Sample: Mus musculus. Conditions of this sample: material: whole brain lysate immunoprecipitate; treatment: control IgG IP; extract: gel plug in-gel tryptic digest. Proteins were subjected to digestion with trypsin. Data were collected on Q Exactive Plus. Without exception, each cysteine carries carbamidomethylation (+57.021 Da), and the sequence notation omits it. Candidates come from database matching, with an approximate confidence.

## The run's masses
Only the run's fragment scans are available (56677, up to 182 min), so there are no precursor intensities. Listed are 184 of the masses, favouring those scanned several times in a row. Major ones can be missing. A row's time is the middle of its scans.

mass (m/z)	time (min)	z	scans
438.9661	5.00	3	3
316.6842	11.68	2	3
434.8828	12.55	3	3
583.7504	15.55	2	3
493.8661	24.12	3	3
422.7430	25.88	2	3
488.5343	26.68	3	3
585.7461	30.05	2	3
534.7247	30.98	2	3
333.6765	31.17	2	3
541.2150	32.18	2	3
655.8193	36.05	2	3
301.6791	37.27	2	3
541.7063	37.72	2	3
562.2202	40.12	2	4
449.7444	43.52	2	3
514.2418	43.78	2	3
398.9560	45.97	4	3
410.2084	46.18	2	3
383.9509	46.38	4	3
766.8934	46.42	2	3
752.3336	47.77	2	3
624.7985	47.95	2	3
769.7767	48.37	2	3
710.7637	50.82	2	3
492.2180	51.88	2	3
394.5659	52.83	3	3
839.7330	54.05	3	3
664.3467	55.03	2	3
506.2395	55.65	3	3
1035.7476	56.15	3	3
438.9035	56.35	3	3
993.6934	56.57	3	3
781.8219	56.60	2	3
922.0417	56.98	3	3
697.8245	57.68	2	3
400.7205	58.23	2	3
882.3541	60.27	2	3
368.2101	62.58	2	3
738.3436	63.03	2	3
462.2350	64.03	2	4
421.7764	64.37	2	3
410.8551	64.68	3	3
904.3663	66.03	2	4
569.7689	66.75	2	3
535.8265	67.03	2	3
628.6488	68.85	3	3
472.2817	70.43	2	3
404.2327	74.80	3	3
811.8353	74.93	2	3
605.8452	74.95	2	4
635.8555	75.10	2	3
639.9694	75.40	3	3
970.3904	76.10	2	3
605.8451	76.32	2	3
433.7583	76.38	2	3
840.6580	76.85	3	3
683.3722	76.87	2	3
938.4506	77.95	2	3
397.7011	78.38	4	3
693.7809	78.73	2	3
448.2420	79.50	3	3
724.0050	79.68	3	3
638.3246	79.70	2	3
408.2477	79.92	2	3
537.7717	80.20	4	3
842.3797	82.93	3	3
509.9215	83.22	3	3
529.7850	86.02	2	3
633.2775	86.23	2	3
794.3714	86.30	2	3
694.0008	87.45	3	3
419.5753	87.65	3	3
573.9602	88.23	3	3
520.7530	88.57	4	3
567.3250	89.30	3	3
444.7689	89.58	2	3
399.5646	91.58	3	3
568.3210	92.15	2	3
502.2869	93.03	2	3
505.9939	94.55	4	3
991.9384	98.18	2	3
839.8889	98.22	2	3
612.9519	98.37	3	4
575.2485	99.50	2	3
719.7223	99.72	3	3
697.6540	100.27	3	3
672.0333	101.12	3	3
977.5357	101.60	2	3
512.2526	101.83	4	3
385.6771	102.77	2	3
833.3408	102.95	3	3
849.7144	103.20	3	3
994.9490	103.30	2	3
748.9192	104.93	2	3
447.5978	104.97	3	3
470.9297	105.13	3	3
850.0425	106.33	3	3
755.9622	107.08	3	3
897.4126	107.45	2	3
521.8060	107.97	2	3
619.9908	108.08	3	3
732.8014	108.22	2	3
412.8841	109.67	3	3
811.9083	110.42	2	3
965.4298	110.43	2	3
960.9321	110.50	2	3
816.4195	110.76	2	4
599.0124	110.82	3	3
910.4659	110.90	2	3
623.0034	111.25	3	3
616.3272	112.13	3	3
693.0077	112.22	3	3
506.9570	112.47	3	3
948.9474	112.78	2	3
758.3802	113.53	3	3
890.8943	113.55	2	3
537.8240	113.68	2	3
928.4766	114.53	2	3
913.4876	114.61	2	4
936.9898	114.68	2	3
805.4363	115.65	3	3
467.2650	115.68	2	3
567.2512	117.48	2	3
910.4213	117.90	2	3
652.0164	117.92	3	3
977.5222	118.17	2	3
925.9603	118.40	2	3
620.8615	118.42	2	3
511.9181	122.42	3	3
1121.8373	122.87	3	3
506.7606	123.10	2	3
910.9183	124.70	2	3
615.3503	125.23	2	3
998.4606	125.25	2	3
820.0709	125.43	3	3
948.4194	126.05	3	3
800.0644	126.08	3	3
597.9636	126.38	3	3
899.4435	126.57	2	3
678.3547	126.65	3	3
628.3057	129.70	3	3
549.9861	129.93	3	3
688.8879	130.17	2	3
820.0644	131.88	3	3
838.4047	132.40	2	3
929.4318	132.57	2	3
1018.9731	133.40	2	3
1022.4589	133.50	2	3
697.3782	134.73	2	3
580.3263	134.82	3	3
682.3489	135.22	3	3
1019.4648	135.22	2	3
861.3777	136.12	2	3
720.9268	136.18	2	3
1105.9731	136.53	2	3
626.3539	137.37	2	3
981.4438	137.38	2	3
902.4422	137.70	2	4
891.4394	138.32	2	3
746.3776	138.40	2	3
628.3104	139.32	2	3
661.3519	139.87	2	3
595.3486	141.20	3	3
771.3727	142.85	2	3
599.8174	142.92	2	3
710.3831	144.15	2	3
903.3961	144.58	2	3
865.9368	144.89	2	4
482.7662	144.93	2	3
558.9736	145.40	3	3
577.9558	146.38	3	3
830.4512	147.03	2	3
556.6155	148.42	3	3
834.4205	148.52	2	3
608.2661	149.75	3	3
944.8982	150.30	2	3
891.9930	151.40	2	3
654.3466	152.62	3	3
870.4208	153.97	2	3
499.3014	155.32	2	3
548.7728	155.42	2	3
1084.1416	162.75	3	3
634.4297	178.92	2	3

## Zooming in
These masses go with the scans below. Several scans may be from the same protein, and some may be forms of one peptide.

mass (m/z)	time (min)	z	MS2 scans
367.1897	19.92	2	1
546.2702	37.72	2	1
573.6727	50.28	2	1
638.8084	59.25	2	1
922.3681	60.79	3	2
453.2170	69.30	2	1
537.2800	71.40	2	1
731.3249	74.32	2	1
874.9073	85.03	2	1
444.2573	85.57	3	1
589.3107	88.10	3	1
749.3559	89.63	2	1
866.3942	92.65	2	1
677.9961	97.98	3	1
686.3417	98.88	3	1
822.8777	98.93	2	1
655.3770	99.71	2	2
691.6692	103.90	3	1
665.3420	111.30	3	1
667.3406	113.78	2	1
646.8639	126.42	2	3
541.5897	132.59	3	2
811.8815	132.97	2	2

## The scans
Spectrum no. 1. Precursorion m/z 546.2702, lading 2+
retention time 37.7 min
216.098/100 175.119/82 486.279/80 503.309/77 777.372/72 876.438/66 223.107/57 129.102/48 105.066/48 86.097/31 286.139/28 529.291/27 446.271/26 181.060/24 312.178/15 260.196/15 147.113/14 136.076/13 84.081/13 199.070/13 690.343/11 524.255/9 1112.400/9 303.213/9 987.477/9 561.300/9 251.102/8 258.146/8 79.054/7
Putative peptide: SQVSEDGTLR [confident]
Source protein: Protein HID1 (Hid1, Q8R1F6)
Ion assignments:
86.097 immonium L/I
175.119 y1
199.070 b2-NH3
216.098 b2
446.271 y4
561.300 y5
690.343 y6
777.372 y7
876.438 y8
987.477 y9-NH3

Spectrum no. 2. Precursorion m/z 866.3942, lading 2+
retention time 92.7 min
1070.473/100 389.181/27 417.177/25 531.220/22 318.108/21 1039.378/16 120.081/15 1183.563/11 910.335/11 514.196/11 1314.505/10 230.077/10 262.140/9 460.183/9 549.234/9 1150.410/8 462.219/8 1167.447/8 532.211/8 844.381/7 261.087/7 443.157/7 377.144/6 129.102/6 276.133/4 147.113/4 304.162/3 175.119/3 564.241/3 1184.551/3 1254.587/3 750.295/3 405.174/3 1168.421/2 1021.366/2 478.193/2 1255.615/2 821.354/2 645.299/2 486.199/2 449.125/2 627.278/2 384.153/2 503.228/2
Putative peptide: DNFTAIPEGTN[-17.0265]GVEER [leaning]
Source protein: Dihydropyrimidinase-related protein 3 (Dpysl3, Q62188), if the peptide is right
Ion assignments:
120.081 immonium F
175.119 y1
230.077 b2
304.162 y2
377.144 b3
460.183 b4-H2O
478.193 b4
531.220 b5-H2O
532.211 b5-NH3
549.234 b5
844.381 y8
1070.473 y10
1183.563 y11
1254.587 y12

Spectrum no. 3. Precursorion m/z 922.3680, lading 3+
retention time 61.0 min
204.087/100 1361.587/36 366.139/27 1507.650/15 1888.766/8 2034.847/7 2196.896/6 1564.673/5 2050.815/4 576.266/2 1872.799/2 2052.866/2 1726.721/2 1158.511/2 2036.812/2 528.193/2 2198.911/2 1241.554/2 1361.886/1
Putative peptide: none found

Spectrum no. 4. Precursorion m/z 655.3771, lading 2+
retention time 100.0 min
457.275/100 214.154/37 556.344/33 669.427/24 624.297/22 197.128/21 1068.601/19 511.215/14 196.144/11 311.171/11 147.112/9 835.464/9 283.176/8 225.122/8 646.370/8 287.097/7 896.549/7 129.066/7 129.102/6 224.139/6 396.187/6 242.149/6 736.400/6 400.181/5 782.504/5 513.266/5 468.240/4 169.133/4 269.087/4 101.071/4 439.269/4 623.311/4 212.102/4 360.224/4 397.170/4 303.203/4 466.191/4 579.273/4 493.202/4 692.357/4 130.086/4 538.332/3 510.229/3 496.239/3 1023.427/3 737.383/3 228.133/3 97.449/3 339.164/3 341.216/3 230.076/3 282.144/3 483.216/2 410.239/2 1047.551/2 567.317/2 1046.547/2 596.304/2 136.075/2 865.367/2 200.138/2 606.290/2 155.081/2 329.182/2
Putative peptide: QIGDNLIVPGGVK [confident]
Source protein: Dihydropyrimidinase-related protein 3 (Dpysl3, Q62188)
Ion assignments:
101.071 a1
129.102 y1-H2O
130.086 y1-NH3
147.112 y1
155.081 int(PG)
169.133 int(VP-CO)
197.128 int(VP)
200.138 int(NL-CO)
212.102 int(PGG)
214.154 a2
224.139 b2-H2O
225.122 b2-NH3
228.133 int(NL)
230.076 int(DN)
242.149 b2
282.144 b3-NH3
287.097 int(GDN)
303.203 y3
311.171 int(VPGG)
341.216 int(NLI)
360.224 y4
396.187 b4-H2O
397.170 b4-NH3
400.181 int(IGDN)
457.275 y5
510.229 b5-H2O
511.215 b5-NH3
556.344 y6
623.311 b6-H2O
624.297 b6-NH3
646.370 prec-H2O++
669.427 y7
736.400 b7-H2O
737.383 b7-NH3
782.504 y8
835.464 b8-H2O
896.549 y9
1047.551 b11-NH3
1068.601 y11

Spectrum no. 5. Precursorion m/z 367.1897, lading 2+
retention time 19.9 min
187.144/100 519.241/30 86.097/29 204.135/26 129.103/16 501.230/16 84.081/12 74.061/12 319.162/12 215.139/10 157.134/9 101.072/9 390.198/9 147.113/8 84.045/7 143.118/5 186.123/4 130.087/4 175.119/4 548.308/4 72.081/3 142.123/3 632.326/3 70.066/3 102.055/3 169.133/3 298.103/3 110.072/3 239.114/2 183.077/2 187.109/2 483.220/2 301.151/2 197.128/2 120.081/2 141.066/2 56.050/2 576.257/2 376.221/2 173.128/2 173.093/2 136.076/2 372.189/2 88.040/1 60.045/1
Putative peptide: TIEAN[+0.9840]GK [confident]
Source protein: Dihydropyrimidinase-related protein 3 (Dpysl3, Q62188)
Ion assignments:
74.061 a1
84.045 immonium E-H2O
84.081 immonium K-NH3
86.097 immonium L/I
102.055 immonium E
129.103 y1-H2O
130.087 y1-NH3
147.113 y1
186.123 y2-H2O
187.109 y2-NH3
187.144 a2
197.128 b2-H2O
204.135 y2
215.139 b2
301.151 y3-H2O
319.162 y3
372.189 y4-H2O
390.198 y4
501.230 y5-H2O
519.241 y5
632.326 y6

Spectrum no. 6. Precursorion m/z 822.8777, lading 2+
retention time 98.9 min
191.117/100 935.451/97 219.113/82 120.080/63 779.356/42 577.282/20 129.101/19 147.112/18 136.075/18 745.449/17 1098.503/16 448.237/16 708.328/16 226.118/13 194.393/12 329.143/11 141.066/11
Putative peptide: AFVDNYGVAMETAEK [fairly confident]
Source protein: Breakpoint cluster region protein (Bcr, Q6PAJ1)
Ion assignments:
120.080 immonium F
129.101 y1-H2O
136.075 immonium Y
147.112 y1
191.117 a2
219.113 b2
329.143 int(VDN)
448.237 y4
577.282 y5
708.328 y6
779.356 y7
935.451 y9
1098.503 y10

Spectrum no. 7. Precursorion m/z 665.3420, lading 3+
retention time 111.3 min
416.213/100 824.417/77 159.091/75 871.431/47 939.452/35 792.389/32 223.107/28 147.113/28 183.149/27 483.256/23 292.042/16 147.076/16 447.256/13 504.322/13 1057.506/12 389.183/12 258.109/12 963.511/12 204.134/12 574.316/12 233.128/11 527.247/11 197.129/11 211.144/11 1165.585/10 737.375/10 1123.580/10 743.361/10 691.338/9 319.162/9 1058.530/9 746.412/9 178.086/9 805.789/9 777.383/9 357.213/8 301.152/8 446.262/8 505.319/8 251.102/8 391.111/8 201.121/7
Putative peptide: KPEQPYQWLSYQEVAK [confident]
Source protein: Long-chain-fatty-acid--CoA ligase 6 (Acsl6, Q91WC3)
Ion assignments:
147.113 y1
159.091 immonium W
201.121 y2-NH3
223.107 int(SY-CO)
233.128 b4-H2O++
251.102 int(SY)
258.109 int(EQ)
389.183 int(QPY)
446.262 y4
483.256 b4
574.316 y5
737.375 y6
743.361 b6
824.417 y7
871.431 b7
1057.506 b8
1123.580 y9

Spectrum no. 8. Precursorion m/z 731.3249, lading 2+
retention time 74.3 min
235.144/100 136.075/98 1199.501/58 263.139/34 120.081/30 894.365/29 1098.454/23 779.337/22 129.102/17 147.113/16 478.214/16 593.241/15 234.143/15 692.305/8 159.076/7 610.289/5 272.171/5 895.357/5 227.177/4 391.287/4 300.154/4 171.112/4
Putative peptide: YVTGFDSVDDESK [confident]
Source protein: AMP deaminase 3 (Ampd3, O08739)
Ion assignments:
120.081 immonium F
129.102 y1-H2O
136.075 immonium Y
147.113 y1
159.076 int(TG)
234.143 y2
235.144 a2
263.139 b2
478.214 y4
593.241 y5
692.305 y6
779.337 y7
894.365 y8
1098.454 y10
1199.501 y11

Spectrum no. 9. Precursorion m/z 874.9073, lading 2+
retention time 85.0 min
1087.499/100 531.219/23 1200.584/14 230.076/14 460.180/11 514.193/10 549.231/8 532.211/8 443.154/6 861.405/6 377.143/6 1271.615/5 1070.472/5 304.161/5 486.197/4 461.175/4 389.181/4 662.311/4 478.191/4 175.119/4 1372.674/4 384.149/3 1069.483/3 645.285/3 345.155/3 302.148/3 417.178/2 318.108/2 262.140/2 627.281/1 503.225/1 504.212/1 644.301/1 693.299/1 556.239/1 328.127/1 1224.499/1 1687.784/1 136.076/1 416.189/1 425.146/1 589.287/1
Putative peptide: DNFTAIPEGTNGVEER [confident]
Source protein: Dihydropyrimidinase-related protein 3 (Dpysl3, Q62188)
Ion assignments:
175.119 y1
230.076 b2
304.161 y2
377.143 b3
460.180 b4-H2O
478.191 b4
531.219 b5-H2O
532.211 b5-NH3
549.231 b5
556.239 int(PEGTNG)
589.287 y5
644.301 b6-H2O
645.285 b6-NH3
662.311 b6
861.405 y8
1069.483 y10-H2O
1070.472 y10-NH3
1087.499 y10
1200.584 y11
1271.615 y12
1372.674 y13

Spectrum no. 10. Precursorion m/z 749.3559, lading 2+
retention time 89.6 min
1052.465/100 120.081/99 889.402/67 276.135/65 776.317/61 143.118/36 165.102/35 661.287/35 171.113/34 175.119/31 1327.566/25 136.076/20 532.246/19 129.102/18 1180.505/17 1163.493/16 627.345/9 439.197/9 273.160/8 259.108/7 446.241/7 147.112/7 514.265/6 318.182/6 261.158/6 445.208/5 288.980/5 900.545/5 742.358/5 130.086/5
Putative peptide: AVFQYIDENQDR [fairly confident]
Source protein: Cytosolic non-specific dipeptidase (Cndp2, Q9D1A2)
Ion assignments:
120.081 immonium F
136.076 immonium Y
143.118 a2
171.113 b2
175.119 y1
276.135 int(FQ)
318.182 b3
439.197 int(FQY)
445.208 y7++
446.241 b4
532.246 y4
661.287 y5
776.317 y6
889.402 y7
1052.465 y8
1163.493 y9-NH3
1180.505 y9

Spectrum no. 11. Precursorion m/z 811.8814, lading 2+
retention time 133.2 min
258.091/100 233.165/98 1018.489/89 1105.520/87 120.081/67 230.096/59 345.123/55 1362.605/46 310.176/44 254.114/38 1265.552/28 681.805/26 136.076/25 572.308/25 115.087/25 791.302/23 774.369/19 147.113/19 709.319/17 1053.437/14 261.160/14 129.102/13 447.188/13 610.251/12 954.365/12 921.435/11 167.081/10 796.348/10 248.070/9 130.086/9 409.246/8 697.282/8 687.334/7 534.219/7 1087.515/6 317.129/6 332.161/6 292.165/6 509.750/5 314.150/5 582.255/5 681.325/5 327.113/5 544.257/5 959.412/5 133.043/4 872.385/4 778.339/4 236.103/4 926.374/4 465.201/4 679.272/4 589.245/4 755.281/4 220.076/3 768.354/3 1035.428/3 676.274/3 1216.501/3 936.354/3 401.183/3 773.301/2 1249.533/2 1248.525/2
Putative peptide: FIPCSPFSDYVYK [confident]
Source protein: Dihydropyrimidinase-related protein 3 (Dpysl3, Q62188)
Ion assignments:
120.081 immonium F
129.102 y1-H2O
130.086 y1-NH3
133.043 immonium C(cam)
136.076 immonium Y
147.113 y1
220.076 int(CS-CO)
230.096 int(PC-CO)
233.165 a2
248.070 int(CS)
258.091 int(PC)
261.160 b2
292.165 y2-H2O
310.176 y2
314.150 int(SPF-H2O)
327.113 int(PCS-H2O)
332.161 int(SPF)
345.123 int(PCS)
409.246 y3
447.188 int(PFSD)
465.201 int(SDYV)
509.750 y8++
544.257 y9-H2O++
572.308 y4
589.245 int(PCSPF)
610.251 int(PFSDY)
676.274 int(PCSPFS)
681.805 y11++
687.334 y5
709.319 int(PFSDYV)
774.369 y6
921.435 y7
1018.489 y8
1087.515 y9-H2O
1105.520 y9
1248.525 y10-NH3
1249.533 y10-NH3 13C
1265.552 y10
1362.605 y11

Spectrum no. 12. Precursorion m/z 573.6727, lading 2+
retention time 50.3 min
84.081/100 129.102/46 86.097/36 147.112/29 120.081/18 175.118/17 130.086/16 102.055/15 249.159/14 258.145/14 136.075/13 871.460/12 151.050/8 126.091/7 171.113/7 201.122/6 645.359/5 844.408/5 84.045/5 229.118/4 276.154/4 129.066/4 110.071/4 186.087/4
Putative peptide: unknown

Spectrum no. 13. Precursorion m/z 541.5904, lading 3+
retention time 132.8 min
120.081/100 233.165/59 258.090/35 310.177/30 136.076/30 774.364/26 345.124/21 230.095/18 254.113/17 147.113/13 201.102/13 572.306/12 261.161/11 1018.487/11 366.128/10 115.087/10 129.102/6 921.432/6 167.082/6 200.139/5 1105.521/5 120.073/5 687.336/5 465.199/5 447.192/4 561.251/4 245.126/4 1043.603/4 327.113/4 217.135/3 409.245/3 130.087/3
Same neutral mass as scan 11, in a different charge state and at about the same time. The peaks in common include scan 11's y2, y3, y4, y5, y6, y7, y8 and y9.
Putative peptide: FIPCSPFSDYVYK [confident]
Source protein: Dihydropyrimidinase-related protein 3 (Dpysl3, Q62188)
Ion assignments:
120.081 immonium F
129.102 y1-H2O
130.087 y1-NH3
136.076 immonium Y
147.113 y1
230.095 int(PC-CO)
233.165 a2
258.090 int(PC)
261.161 b2
310.177 y2
327.113 int(PCS-H2O)
345.124 int(PCS)
366.128 int(SDY)
409.245 y3
465.199 int(SDYV)
572.306 y4
687.336 y5
774.364 y6
921.432 y7
1018.487 y8
1105.521 y9

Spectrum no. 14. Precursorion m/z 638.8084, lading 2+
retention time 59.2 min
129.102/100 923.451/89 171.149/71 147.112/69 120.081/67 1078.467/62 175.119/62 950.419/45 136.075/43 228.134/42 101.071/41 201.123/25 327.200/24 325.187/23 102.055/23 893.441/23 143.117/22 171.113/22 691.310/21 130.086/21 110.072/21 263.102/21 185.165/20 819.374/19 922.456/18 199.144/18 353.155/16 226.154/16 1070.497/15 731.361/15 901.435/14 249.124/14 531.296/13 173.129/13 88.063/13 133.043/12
Putative peptide: VVQMQCNLER [confident]
Source protein: Nuclear receptor-binding protein 2 (Nrbp2, Q91V36)
Ion assignments:
101.071 immonium Q
102.055 immonium E
133.043 immonium C(cam)
171.149 a2
175.119 y1
199.144 b2
327.200 b3
531.296 y4
691.310 y5
819.374 y6
950.419 y7
1078.467 y8

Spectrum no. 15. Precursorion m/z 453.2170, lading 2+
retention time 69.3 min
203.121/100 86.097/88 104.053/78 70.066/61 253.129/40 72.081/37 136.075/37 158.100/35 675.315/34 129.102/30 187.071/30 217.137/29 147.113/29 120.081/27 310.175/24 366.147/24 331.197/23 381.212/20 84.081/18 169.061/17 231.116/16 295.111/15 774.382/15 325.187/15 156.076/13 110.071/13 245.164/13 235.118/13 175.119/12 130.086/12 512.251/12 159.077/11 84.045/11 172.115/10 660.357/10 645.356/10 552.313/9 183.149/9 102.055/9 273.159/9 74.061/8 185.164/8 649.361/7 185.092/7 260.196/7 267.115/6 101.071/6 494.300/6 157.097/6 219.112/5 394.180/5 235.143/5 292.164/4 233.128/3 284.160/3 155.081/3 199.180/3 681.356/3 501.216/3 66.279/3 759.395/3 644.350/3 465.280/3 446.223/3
Putative peptide: MVYMAYK [confident]
Source protein: Dihydropyrimidinase-related protein 3 (Dpysl3, Q62188)
Ion assignments:
72.081 immonium V
84.081 immonium K-NH3
104.053 immonium M
129.102 y1-H2O
130.086 y1-NH3
136.075 immonium Y
147.113 y1
203.121 a2
231.116 b2
292.164 y2-H2O
310.175 y2
366.147 int(YMA)
381.212 y3
394.180 b3
512.251 y4
675.315 y5
774.382 y6

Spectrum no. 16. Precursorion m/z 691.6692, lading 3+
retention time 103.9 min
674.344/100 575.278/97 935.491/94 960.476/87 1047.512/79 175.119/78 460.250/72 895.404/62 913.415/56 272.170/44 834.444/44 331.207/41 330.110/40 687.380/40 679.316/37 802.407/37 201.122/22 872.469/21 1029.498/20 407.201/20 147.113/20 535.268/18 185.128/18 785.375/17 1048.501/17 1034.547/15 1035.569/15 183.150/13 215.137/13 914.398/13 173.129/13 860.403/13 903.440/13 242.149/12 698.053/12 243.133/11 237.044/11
Putative peptide: [+42.0106]-NLHQSGFSLSGTQVDEGVR [fairly confident]
Source protein: Dihydropyrimidinase-related protein 3 (Dpysl3, Q62188)
Ion assignments:
173.129 int(SL-CO)
175.119 y1
201.122 int(SL)
242.149 a2
331.207 y3
407.201 b3
460.250 y4
535.268 b4
575.278 y5
674.344 y6
679.316 b6
785.375 y7-NH3
802.407 y7
895.404 b8-H2O
903.440 y8
913.415 b8
960.476 y9
1029.498 y10-H2O
1047.512 y10

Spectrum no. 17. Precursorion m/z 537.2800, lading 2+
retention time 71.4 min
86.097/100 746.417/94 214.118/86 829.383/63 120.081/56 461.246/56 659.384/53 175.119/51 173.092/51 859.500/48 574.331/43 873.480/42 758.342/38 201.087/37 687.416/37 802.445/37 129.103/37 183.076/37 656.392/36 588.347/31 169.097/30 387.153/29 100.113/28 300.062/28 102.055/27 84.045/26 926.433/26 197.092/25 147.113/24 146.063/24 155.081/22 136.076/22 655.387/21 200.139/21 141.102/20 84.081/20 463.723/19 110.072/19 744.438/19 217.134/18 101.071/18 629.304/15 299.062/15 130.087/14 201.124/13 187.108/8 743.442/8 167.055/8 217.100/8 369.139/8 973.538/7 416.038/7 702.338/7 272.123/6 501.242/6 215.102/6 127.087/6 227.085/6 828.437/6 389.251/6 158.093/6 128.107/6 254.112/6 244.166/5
Putative peptide: [+42.0106]-SAADLISQAR [leaning]
Source protein: Dihydropyrimidinase-related protein 3 (Dpysl3, Q62188), if the peptide is right
Ion assignments:
84.045 immonium Q-NH3
86.097 immonium L/I
101.071 immonium Q
102.055 a1
158.093 y1-NH3
173.092 a2
175.119 y1
183.076 b2-H2O
201.087 b2
254.112 b3-H2O
272.123 b3
369.139 b4-H2O
387.153 b4
461.246 y4
574.331 y5
687.416 y6
802.445 y7
873.480 y8

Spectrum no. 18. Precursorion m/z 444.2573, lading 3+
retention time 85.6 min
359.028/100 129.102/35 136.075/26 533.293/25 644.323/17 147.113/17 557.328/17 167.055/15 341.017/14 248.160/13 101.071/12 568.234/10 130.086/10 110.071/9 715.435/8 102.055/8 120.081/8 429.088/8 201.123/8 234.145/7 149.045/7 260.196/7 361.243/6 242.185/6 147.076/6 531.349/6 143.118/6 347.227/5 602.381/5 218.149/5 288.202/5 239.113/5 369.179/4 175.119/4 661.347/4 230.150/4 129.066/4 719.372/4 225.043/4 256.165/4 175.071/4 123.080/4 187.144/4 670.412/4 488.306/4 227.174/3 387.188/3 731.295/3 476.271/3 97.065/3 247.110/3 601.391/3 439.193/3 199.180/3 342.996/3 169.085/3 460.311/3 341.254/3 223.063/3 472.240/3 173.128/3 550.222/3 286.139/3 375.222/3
Putative peptide: IKVTDLQGDLTK [confident]
Source protein: WD repeat-containing protein 47 (Wdr47, Q8CGF6)
Ion assignments:
101.071 immonium Q
129.102 y1-H2O
130.086 y1-NH3
147.113 y1
230.150 y2-H2O
242.185 b2
248.160 y2
286.139 int(GDL)
341.254 b3
361.243 y3
387.188 int(GDLT)
476.271 y4
533.293 y5
557.328 b5
644.323 y6-NH3
661.347 y6
670.412 b6

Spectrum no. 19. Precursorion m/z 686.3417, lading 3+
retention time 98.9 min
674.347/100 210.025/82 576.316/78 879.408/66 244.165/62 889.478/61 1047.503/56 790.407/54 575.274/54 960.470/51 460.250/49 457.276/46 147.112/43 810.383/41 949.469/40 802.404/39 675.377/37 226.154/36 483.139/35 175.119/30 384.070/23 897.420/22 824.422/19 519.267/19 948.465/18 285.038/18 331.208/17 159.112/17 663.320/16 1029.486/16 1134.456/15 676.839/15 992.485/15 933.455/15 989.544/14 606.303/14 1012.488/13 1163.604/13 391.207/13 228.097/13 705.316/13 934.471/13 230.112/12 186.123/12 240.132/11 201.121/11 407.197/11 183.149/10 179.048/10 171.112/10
Compared with scan 16, this peptide measures about 15.98 Da lighter. Shared peaks include scan 16's y1, y3, y4, y5, y6, y7, y9 and y10. Shifted by that mass: scan 16's b6 to 663.320, b8 to 897.420.
Putative peptide: [+26.0157]-NLHQSGFSLSGTQVDEGVR [fairly confident]
Source protein: Dihydropyrimidinase-related protein 3 (Dpysl3, Q62188)
Ion assignments:
175.119 y1
201.121 int(SL)
226.154 a2
230.112 int(TQ)
331.208 y3
391.207 b3
460.250 y4
519.267 b4
575.274 y5
606.303 b5
663.320 b6
674.347 y6
802.404 y7
810.383 b7
879.408 b8-H2O
897.420 b8
960.470 y9
992.485 b9-H2O
1029.486 y10-H2O
1047.503 y10

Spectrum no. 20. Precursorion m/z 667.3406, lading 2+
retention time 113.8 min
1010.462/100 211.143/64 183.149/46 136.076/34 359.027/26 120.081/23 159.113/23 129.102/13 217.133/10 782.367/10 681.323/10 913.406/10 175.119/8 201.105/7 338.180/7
Putative peptide: IPLPMTVDEYR [fairly confident]
Source protein: Membrane-associated phosphatidylinositol transfer protein 2 (Pitpnm2, Q6ZPQ6)
Ion assignments:
136.076 immonium Y
175.119 y1
183.149 a2
211.143 b2
338.180 y2
681.323 y5
782.367 y6
913.406 y7
1010.462 y8

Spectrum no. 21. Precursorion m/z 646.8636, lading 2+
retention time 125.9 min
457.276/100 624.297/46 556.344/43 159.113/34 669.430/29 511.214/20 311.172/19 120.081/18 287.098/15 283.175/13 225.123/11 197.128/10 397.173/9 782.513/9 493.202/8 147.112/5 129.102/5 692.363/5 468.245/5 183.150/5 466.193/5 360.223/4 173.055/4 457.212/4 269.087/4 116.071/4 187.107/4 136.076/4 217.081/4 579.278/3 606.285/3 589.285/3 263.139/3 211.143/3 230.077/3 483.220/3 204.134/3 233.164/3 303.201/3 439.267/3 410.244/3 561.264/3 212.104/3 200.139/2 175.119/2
Relative to scan 4, this peptide measures about 17.03 Da lighter. Recurring here: scan 4's y1, y3, y4, y5, y6, y7 and y8. Shifted by that mass: scan 4's b2 to 225.123.
Putative peptide: [-17.0265]-QIGDNLIVPGGVK [confident]
Source protein: Dihydropyrimidinase-related protein 3 (Dpysl3, Q62188)
Ion assignments:
129.102 y1-H2O
147.112 y1
173.055 int(GD)
197.128 a2
212.104 int(PGG)
225.123 b2
230.077 int(DN)
287.098 int(GDN)
303.201 y3
311.172 int(VPGG)
360.223 y4
397.173 b4
457.276 y5
483.220 a5
493.202 b5-H2O
511.214 b5
556.344 y6
606.285 b6-H2O
624.297 b6
669.430 y7
782.513 y8

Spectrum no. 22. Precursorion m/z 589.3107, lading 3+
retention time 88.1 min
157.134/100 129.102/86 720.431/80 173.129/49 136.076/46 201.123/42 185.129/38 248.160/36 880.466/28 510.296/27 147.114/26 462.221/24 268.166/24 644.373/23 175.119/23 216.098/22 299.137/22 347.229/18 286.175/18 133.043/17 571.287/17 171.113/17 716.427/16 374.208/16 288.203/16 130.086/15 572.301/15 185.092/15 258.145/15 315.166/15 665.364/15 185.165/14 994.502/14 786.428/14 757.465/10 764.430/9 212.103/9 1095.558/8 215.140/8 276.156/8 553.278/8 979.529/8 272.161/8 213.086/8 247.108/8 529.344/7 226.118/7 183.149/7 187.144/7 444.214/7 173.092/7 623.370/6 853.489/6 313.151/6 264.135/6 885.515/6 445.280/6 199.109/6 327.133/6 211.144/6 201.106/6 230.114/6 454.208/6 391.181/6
Putative peptide: AITVASQTNCPLYVTK [confident]
Source protein: Dihydropyrimidinase-related protein 3 (Dpysl3, Q62188)
Ion assignments:
129.102 y1-H2O
130.086 y1-NH3
133.043 immonium C(cam)
136.076 immonium Y
147.114 y1
157.134 a2
171.113 int(VA)
173.129 int(TV-CO)
183.149 int(PL-CO)
185.129 b2
187.144 int(IT-CO)
201.123 int(TV)
211.144 int(PL)
212.103 int(QT-H2O)
215.140 int(IT)
216.098 int(SQ)
230.114 int(QT)
248.160 y2
258.145 int(VAS)
268.166 b3-H2O
272.161 int(TVA)
286.175 b3
347.229 y3
374.208 int(PLY)
510.296 y4
623.370 y5
720.431 y6
880.466 y7
994.502 y8
1095.558 y9

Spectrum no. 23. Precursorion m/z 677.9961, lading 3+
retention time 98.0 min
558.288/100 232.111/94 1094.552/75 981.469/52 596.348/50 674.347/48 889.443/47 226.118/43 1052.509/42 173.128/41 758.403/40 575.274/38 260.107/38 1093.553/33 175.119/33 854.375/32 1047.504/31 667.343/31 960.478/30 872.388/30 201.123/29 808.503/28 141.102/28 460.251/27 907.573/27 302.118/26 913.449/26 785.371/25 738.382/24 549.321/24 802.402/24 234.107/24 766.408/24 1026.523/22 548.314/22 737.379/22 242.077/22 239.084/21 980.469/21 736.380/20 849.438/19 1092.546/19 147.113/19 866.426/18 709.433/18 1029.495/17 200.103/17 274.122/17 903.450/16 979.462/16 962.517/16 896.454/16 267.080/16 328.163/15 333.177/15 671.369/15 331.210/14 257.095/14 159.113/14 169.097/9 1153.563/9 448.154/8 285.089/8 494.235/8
Against scan 19, this peptide measures about 25.04 Da lighter. Recurring here: that scan's y1, y3, y4, y5, y6, y7, y9 and y10. Shifted by that mass: scan 19's b4 to 494.235, b8 to 872.388.
Putative peptide: N[+0.9840]LHQSGFSLSGTQVDEGVR [leaning]; alternatively NLHQ[+0.9840]SGFSLSGTQVDEGVR [doubtful]
Source protein: Dihydropyrimidinase-related protein 3 (Dpysl3, Q62188)
Ion assignments (top candidate):
175.119 y1
201.123 a2
331.210 y3
460.251 y4
494.235 b4
575.274 y5
674.347 y6
802.402 y7
854.375 b8-H2O
872.388 b8
903.450 y8
960.478 y9
1029.495 y10-H2O
1047.504 y10

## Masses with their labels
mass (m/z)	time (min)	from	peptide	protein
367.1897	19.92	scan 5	TIEAN[+0.9840]GK	Dpysl3
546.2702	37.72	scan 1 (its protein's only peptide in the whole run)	SQVSEDGTLR	Hid1 (rests on one peptide)
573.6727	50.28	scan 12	not assigned	-
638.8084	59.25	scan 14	VVQMQCNLER	Nrbp2
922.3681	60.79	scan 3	not assigned	-
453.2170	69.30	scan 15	MVYMAYK	Dpysl3
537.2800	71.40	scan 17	[+42.0106]-SAADLISQAR (uncertain)	Dpysl3, if the peptide is right
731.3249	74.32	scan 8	YVTGFDSVDDESK	Ampd3
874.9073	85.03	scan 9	DNFTAIPEGTNGVEER	Dpysl3
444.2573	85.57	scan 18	IKVTDLQGDLTK	Wdr47
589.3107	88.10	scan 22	AITVASQTNCPLYVTK	Dpysl3
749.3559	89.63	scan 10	AVFQYIDENQDR	Cndp2
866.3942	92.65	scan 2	DNFTAIPEGTN[-17.0265]GVEER (uncertain)	Dpysl3, if the peptide is right
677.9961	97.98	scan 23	N[+0.9840]LHQSGFSLSGTQVDEGVR (site uncertain)	Dpysl3
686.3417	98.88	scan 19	[+26.0157]-NLHQSGFSLSGTQVDEGVR	Dpysl3
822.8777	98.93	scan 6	AFVDNYGVAMETAEK	Bcr
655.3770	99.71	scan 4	QIGDNLIVPGGVK	Dpysl3
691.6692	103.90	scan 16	[+42.0106]-NLHQSGFSLSGTQVDEGVR	Dpysl3
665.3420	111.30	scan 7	KPEQPYQWLSYQEVAK	Acsl6
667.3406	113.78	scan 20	IPLPMTVDEYR	Pitpnm2
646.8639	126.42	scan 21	[-17.0265]-QIGDNLIVPGGVK	Dpysl3
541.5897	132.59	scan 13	FIPCSPFSDYVYK	Dpysl3
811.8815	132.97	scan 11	FIPCSPFSDYVYK	Dpysl3

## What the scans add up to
- Scans 4, 5, 9, 11, 13, 15, 16, 19, 21, 22 and 23: 7 peptides of Dihydropyrimidinase-related protein 3 (Dpysl3, Q62188). These scans cover residues 44-63, 165-171, 239-254, 346-361, 468-480 and 532-550 of its 570 residues. Scans 2 and 17 may belong here too.